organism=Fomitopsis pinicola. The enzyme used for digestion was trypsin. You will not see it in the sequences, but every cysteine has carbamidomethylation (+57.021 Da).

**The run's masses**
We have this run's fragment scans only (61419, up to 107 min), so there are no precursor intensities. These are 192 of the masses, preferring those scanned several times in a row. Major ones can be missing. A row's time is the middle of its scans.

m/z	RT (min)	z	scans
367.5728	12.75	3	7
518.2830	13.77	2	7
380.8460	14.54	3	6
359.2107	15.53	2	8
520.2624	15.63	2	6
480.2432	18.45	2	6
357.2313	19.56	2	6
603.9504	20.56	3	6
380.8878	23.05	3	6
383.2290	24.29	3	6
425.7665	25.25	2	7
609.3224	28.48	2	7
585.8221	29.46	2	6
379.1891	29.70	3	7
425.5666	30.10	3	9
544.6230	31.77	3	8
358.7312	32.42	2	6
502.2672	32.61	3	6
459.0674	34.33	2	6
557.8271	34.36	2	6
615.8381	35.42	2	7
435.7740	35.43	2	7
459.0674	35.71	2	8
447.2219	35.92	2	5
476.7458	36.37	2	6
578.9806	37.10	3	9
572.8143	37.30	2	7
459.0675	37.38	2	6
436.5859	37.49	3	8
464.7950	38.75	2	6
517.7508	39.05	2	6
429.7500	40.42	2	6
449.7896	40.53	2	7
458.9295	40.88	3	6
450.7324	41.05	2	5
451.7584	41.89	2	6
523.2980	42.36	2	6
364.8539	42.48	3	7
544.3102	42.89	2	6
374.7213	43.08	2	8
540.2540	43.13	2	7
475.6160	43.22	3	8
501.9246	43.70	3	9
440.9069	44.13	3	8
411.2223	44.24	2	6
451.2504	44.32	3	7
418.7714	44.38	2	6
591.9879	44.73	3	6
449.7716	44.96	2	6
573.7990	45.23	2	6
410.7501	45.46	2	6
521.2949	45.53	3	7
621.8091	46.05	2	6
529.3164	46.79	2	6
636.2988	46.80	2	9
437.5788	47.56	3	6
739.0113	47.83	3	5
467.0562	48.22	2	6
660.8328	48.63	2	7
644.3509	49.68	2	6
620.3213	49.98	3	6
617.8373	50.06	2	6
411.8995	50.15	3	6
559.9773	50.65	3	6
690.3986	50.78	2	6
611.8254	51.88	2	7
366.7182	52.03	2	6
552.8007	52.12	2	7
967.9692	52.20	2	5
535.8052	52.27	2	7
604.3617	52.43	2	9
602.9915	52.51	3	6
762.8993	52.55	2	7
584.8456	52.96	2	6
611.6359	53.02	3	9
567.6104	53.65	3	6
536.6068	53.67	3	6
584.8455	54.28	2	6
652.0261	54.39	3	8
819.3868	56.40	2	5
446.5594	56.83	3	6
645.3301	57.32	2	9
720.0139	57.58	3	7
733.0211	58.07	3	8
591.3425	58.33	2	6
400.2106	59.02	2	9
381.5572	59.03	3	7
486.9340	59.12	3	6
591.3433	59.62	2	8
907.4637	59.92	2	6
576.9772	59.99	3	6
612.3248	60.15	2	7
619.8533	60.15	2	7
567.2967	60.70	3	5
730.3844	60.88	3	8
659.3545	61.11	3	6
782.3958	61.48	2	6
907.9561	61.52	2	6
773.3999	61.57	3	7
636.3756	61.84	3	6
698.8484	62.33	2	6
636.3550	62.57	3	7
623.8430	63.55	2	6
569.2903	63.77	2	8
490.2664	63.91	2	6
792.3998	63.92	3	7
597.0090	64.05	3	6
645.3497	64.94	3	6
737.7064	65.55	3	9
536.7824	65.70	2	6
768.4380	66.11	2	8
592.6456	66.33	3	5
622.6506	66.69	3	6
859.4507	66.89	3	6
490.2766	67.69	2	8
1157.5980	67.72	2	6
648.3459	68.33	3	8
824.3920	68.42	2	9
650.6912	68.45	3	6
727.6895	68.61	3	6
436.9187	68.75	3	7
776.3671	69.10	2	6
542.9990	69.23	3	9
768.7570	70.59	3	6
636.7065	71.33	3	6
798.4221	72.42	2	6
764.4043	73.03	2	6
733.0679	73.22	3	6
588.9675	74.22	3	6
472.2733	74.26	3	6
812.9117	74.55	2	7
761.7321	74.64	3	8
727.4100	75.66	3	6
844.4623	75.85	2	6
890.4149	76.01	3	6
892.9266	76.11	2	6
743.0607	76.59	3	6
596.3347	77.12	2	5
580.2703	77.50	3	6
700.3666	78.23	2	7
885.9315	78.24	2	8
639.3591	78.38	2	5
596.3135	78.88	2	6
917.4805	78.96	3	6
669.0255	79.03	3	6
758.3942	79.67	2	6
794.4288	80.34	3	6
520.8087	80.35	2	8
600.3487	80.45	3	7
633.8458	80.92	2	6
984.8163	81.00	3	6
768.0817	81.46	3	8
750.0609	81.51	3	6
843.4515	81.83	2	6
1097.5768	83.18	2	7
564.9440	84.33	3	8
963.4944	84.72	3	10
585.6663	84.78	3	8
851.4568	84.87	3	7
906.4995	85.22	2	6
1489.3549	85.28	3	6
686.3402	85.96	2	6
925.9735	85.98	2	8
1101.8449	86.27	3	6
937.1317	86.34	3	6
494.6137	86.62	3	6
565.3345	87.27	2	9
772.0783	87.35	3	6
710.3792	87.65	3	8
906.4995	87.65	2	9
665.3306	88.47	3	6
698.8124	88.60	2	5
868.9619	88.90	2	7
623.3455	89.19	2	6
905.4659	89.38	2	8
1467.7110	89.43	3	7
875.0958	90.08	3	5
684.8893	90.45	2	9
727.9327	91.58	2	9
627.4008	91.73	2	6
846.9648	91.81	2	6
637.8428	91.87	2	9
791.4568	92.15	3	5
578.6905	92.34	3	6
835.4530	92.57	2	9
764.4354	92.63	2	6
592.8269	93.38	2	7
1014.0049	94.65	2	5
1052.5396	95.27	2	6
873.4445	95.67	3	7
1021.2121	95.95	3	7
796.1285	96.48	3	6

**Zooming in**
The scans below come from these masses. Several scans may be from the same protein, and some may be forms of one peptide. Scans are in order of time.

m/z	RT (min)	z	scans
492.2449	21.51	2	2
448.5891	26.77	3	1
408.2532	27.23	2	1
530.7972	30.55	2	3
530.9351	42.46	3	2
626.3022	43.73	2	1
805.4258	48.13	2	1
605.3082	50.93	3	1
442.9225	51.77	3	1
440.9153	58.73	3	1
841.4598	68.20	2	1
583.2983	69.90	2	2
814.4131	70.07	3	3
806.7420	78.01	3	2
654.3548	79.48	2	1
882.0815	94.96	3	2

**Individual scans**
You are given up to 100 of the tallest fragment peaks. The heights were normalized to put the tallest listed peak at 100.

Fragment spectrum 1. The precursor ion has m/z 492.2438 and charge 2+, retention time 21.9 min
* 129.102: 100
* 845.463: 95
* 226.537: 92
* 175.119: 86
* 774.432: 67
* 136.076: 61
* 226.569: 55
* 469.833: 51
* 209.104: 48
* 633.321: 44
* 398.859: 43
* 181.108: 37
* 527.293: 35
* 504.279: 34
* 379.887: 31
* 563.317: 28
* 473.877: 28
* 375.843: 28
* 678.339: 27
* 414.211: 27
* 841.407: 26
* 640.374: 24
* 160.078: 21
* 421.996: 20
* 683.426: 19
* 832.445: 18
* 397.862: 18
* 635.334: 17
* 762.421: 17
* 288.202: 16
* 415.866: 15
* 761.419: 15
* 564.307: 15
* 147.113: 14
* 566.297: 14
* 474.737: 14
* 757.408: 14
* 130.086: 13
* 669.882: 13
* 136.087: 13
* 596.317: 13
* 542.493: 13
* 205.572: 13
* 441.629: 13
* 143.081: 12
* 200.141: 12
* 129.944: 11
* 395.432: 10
Plausible peptides:
  AAYDTSSIR, 0.98
Matched peaks: imm Y = 136.08; b2 = 143.08; y1 = 175.12; y2 = 288.20; y5 = 563.32; y6 = 678.34; y7 = 841.41
Likely interfering peptide: RQELLAKEESLR (3+, m/z 491.28): b3 = 414.21; y4 = 504.28; b4 = 527.29; y5 = 633.32; b5 = 640.37; y6 = 761.42

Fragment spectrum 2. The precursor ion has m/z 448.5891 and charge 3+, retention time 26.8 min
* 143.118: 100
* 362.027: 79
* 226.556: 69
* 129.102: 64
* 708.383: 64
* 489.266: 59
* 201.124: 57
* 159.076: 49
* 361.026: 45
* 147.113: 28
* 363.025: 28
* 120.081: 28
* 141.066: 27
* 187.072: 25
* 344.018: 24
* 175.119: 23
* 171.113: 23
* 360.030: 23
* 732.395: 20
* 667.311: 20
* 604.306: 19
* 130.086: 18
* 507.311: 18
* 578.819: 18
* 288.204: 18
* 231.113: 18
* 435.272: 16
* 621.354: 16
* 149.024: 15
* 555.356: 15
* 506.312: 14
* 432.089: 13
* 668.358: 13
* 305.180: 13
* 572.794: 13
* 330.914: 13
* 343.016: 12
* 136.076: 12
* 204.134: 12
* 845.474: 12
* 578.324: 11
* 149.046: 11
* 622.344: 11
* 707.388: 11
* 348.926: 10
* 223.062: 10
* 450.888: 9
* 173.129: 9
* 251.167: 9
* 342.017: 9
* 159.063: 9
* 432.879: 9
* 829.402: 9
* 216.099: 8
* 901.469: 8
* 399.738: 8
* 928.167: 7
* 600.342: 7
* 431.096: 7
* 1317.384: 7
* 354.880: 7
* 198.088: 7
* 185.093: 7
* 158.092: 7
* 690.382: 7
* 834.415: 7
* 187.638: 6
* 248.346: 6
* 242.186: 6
Plausible peptides:
  AVQSLLKDPSTGK, 0.99
Matched peaks: y1-H2O = 129.10; y1-NH3 = 130.09; a2 = 143.12; y1 = 147.11; b2 = 171.11; y2 = 204.13; y3 = 305.18; y5 = 489.27; y11-H2O^2+ = 578.32; y11-NH3^2+ = 578.82; y6 = 604.31; y7 = 732.40; y8 = 845.47

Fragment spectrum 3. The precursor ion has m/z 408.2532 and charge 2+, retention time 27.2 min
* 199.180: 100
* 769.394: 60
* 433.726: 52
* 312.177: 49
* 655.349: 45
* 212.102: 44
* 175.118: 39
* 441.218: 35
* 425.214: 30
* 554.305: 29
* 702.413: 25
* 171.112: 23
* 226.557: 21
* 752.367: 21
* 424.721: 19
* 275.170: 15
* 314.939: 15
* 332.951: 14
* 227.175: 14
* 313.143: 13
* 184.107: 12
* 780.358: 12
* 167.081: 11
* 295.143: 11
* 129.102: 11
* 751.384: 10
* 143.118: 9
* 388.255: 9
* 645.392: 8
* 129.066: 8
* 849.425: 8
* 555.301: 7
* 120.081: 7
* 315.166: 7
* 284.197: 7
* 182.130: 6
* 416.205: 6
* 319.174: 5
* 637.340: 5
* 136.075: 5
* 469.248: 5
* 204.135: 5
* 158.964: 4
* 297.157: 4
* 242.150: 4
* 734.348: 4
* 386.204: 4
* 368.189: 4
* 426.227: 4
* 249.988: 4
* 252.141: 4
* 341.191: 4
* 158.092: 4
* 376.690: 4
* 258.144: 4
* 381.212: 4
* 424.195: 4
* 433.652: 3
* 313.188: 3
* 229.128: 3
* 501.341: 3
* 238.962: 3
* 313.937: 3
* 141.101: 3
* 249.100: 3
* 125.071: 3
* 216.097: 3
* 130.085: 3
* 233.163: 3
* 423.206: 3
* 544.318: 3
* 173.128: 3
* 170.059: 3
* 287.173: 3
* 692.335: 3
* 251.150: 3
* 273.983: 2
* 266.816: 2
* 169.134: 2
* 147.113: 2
Plausible peptides:
  LGGSIIAGK, 0.90
Matched peaks: y1-H2O = 129.10; y1-NH3 = 130.09; a2 = 143.12; y1 = 147.11; b2 = 171.11; y2 = 204.14; y3-NH3 = 258.14; y3 = 275.17; a4 = 287.17; b4-H2O = 297.16; b4 = 315.17; y4 = 388.26; y5 = 501.34; y7 = 645.39; y8 = 702.41
Likely interfering peptide: LIGAPNTLEHR (3+, m/z 407.56): y1 = 175.12; b2 = 227.18; b3 = 284.20; y2 = 312.18; y3 = 441.22; y4 = 554.31; y5 = 655.35; y6 = 769.39

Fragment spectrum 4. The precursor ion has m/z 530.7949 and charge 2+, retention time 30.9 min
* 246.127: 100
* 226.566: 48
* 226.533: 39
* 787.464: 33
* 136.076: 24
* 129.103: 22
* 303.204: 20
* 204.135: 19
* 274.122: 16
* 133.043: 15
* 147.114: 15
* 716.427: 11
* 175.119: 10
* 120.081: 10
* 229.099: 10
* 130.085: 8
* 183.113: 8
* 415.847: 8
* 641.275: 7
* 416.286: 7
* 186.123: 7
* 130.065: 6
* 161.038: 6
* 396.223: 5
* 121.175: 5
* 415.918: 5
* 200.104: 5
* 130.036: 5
Plausible peptides:
  CIATAQIVGK, 0.99
Matched peaks: y1-H2O = 129.10; y1-NH3 = 130.09; a1 = 133.04; y1 = 147.11; y2-H2O = 186.12; int AQ = 200.10; y2 = 204.14; a2 = 246.13; b2 = 274.12; y3 = 303.20; y4 = 416.29; y7 = 716.43; y8 = 787.46

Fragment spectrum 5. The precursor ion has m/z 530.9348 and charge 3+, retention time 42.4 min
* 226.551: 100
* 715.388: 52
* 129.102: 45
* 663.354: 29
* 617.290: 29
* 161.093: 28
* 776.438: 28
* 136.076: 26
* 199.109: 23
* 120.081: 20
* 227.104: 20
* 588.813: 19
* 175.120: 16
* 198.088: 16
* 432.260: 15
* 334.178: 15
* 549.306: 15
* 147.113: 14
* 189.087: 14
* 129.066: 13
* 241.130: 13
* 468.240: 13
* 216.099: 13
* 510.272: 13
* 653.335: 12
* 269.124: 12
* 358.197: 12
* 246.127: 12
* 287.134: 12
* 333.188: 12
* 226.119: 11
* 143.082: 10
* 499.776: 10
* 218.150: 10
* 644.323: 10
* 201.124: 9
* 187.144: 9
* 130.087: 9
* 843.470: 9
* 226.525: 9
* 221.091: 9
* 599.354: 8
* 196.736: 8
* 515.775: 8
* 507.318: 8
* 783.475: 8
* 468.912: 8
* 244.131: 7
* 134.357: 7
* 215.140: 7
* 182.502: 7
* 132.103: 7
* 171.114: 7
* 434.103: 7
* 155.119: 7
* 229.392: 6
Plausible peptides:
  TSPEFADKPWVGTR, 0.99
Matched peaks: imm F = 120.08; a2 = 161.09; y1 = 175.12; b2 = 189.09; y3 = 333.19; y6^2+ = 358.20; y4 = 432.26; y12^3+ = 468.24; y10^2+ = 588.81; y11-H2O^2+ = 644.32; y11^2+ = 653.34; y6 = 715.39
Likely interfering peptide: AGSALNLM[Oxidation]AAK (2+, m/z 531.78): b2 = 129.07; y1 = 147.11; b3 = 216.10; y2 = 218.15; b4 = 287.13; y5 = 549.31; y6 = 663.35; y7 = 776.44

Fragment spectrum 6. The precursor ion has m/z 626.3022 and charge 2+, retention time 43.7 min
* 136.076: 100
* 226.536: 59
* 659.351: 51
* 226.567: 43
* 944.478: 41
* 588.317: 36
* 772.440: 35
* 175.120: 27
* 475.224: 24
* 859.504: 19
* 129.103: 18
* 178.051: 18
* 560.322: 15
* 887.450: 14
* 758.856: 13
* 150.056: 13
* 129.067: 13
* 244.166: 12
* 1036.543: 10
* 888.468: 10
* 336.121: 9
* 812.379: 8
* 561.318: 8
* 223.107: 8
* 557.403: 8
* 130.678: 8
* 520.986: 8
Plausible peptides:
  GSYGDLALANDR, 0.99
Matched peaks: imm Y = 136.08; y1 = 175.12; int YGD = 336.12; y4 = 475.22; y5 = 588.32; y6 = 659.35; y7 = 772.44; y8 = 887.45; y9 = 944.48

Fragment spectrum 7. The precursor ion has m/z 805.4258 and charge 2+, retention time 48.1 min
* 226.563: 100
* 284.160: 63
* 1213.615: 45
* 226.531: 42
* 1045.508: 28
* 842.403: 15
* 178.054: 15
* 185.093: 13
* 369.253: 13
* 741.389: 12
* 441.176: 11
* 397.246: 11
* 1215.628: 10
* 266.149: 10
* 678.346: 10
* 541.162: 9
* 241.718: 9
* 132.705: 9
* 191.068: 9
Plausible peptides:
  SPVLPAPEAASTDINK, 0.90
Matched peaks: b2 = 185.09; b3-H2O = 266.15; b3 = 284.16; a4 = 369.25; b4 = 397.25; y10 = 1045.51; y12 = 1213.62

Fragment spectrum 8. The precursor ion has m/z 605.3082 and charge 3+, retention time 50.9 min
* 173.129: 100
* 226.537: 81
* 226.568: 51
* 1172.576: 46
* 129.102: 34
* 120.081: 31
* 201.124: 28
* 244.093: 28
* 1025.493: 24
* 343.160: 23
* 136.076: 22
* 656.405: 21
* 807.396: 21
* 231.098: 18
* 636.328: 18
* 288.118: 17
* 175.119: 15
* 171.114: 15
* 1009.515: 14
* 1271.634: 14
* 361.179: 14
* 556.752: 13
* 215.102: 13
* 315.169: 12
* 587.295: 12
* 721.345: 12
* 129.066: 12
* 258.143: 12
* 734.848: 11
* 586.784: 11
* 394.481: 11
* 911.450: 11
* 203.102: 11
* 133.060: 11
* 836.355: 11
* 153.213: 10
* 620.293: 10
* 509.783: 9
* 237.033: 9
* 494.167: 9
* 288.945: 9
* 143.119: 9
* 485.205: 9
Plausible peptides:
  SLGADVVFNYKTENTR, 0.99
Matched peaks: imm F = 120.08; int GA = 129.07; imm Y = 136.08; int LG-CO = 143.12; int LG = 171.11; a2 = 173.13; y1 = 175.12; b2 = 201.12; int TE-CO = 203.10; int DV = 215.10; int TE = 231.10; int EN = 244.09; b3 = 258.14; int GADV = 343.16; y9^2+ = 586.78; y5 = 620.29; y10^2+ = 636.33; y12-NH3^2+ = 734.85; y14^2+ = 807.40; y7 = 911.45; y8 = 1025.49; y9 = 1172.58; y10 = 1271.63

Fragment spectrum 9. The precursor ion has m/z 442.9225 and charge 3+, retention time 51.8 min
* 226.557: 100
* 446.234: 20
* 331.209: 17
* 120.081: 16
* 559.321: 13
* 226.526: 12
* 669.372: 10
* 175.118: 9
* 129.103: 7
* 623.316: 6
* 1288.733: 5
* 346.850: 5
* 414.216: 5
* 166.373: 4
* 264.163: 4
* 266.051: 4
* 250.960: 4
Plausible peptides:
  LYHALAVIDGVR, 0.99
Matched peaks: y1 = 175.12; y3 = 331.21; b3 = 414.22; y4 = 446.23; y5 = 559.32; b6 = 669.37

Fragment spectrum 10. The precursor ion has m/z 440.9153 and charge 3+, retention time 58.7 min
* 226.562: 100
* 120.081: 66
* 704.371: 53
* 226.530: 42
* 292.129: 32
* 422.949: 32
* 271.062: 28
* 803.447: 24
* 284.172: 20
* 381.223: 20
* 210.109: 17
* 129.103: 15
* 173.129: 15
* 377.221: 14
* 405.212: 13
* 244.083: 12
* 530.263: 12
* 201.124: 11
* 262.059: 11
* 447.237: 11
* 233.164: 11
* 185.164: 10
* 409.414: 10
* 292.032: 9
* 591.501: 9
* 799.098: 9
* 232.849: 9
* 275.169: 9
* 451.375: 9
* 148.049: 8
Plausible peptides:
  LSGFIVGSLYHK, 0.99
Matched peaks: imm F = 120.08; y1-H2O = 129.10; a2 = 173.13; b2 = 201.12; y2 = 284.17; int SGF = 292.13; a4 = 377.22; b4 = 405.21; y3 = 447.24; y6 = 704.37; y7 = 803.45

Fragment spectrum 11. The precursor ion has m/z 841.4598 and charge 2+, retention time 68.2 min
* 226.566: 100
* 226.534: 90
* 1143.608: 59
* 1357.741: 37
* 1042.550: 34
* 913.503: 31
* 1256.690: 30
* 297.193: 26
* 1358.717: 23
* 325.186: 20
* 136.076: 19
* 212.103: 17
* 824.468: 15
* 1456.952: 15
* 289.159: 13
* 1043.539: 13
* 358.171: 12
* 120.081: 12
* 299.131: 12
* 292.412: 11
Plausible peptides:
  GPGLTLTEATAVEPIGR, 0.90
Matched peaks: b3 = 212.10; a4 = 297.19; b4 = 325.19; y8-H2O = 824.47; y9 = 913.50; y10 = 1042.55; y11 = 1143.61; y12 = 1256.69; y13 = 1357.74

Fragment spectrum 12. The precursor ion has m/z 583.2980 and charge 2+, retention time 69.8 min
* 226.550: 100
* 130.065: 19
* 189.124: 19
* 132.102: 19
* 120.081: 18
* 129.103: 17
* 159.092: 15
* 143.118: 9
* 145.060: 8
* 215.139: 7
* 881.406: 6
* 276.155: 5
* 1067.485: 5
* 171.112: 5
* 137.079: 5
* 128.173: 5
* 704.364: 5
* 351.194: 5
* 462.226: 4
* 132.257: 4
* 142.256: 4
Plausible peptides:
  IEKGFEWSGL, 0.90
Matched peaks: imm F = 120.08; y1 = 132.10; imm W = 159.09; y2-H2O = 171.11; y2 = 189.12; a2 = 215.14; y3 = 276.16; b6 = 704.36

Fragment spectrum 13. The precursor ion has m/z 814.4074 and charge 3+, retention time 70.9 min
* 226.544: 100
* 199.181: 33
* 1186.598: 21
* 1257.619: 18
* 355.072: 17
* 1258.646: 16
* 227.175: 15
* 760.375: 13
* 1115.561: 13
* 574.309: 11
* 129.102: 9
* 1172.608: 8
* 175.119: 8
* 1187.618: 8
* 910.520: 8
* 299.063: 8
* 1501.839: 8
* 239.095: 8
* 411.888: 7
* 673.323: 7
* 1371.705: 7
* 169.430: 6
Plausible peptides:
  LLSNGDAAEAEIAANLQADHVYR, 0.90
Matched peaks: y1 = 175.12; a2 = 199.18; b2 = 227.18; y4 = 574.31; y6 = 760.38; y9 = 1115.56; y10 = 1186.60

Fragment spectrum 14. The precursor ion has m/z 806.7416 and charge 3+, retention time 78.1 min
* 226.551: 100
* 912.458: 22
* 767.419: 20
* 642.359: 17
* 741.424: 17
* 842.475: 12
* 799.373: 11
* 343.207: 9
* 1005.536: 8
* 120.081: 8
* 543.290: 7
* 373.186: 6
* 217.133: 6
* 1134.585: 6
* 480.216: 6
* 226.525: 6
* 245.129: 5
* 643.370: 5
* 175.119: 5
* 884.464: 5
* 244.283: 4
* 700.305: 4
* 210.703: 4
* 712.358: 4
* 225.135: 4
Plausible peptides:
  AGDHVYGVLPFQEYTVVAEPAR, 0.99
Matched peaks: imm F = 120.08; y1 = 175.12; int PF-CO = 217.13; int PF = 245.13; y3 = 343.21; int PFQ = 373.19; b5 = 480.22; y5 = 543.29; y6 = 642.36; b7 = 700.31; y7 = 741.42; b8 = 799.37; y8 = 842.48; a9 = 884.46; b9 = 912.46; y9 = 1005.54; y10 = 1134.59

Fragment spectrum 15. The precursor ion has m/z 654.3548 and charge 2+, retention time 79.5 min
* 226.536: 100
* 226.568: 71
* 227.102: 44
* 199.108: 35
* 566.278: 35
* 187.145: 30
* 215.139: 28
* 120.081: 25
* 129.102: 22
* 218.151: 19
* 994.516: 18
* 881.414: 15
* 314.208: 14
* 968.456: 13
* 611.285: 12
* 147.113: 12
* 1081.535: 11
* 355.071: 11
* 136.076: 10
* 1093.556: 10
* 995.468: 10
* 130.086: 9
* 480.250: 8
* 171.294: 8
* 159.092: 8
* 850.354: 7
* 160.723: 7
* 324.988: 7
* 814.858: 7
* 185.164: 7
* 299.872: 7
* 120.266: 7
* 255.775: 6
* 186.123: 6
Plausible peptides:
  TLVLSIDPYMR, 0.90
Matched peaks: imm Y = 136.08; a2 = 187.15; b2 = 215.14; b3 = 314.21; y4 = 566.28; y7 = 881.41; y8 = 994.52; y9 = 1093.56

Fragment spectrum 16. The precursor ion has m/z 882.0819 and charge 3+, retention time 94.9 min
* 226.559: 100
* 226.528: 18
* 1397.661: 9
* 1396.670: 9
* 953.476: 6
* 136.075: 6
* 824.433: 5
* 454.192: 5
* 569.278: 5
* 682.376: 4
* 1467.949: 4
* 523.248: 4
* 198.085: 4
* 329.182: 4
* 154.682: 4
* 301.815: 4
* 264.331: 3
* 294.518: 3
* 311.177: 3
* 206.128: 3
Plausible peptides:
  EGGIDVYWDNVGGESLEAALDAAHR, 0.60
  other, 0.40
Matched peaks: imm Y = 136.08; b5-H2O = 454.19; y5 = 569.28; y8 = 824.43; y9 = 953.48; y14 = 1396.67

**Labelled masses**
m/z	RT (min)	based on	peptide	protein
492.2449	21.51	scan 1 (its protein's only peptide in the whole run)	AAYDTSSIR	Uncharacterized protein (S8FXK0) (rests on one peptide)
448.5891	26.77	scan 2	AVQSLLKDPSTGK	FAD dependent oxidoreductase domain-containing protein (S8EC61)
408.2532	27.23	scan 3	LGGSIIAGK	FAD dependent oxidoreductase domain-containing protein (S8EC61)
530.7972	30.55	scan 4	CIATAQIVGK	FAD dependent oxidoreductase domain-containing protein (S8EC61)
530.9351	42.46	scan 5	TSPEFADKPWVGTR	FAD dependent oxidoreductase domain-containing protein (S8EC61)
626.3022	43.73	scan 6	GSYGDLALANDR	FAD dependent oxidoreductase domain-containing protein (S8EC61)
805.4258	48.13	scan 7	SPVLPAPEAASTDINK	FAD dependent oxidoreductase domain-containing protein (S8EC61)
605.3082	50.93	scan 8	SLGADVVFNYKTENTR	Enoyl reductase (ER) domain-containing protein (S8FD22)
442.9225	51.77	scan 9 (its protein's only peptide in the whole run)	LYHALAVIDGVR	Uncharacterized protein (S8EY12) (rests on one peptide)
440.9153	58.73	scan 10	LSGFIVGSLYHK	Enoyl reductase (ER) domain-containing protein (S8FD22)
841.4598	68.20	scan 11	GPGLTLTEATAVEPIGR	NADH:flavin oxidoreductase/NADH oxidase N-terminal domain-containing protein (S8E0P9)
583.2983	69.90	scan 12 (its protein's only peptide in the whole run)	IEKGFEWSGL	beta-glucosidase (A0A165N9C9) (rests on one peptide)
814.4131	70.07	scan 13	LLSNGDAAEAEIAANLQADHVYR	NADH-ubiquinone oxidoreductase (S8F2I5)
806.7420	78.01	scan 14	AGDHVYGVLPFQEYTVVAEPAR	Enoyl reductase (ER) domain-containing protein (S8FD22)
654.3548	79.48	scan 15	TLVLSIDPYMR	Enoyl reductase (ER) domain-containing protein (S8FD22)
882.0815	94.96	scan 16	EGGIDVYWDNVGGESLEAALDAAHR (uncertain)	Enoyl reductase (ER) domain-containing protein (S8FD22), if the peptide is right

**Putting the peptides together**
- Scans 2, 3, 4, 5, 6 and 7: 6 peptides of FAD dependent oxidoreductase domain-containing protein (FOMPIDRAFT_1143829, S8EC61, Fomitopsis schrenkii). These scans cover residues 32-47, 92-103, 165-186, 224-233 and 326-339 of its 429 residues.
- Scans 8, 10, 14 and 15: 4 peptides of Enoyl reductase (ER) domain-containing protein (FOMPIDRAFT_1147349, S8FD22, Fomitopsis schrenkii). These scans cover residues 50-60, 99-120, 206-221 and 284-295 of its 349 residues. Scan 16 may belong here too.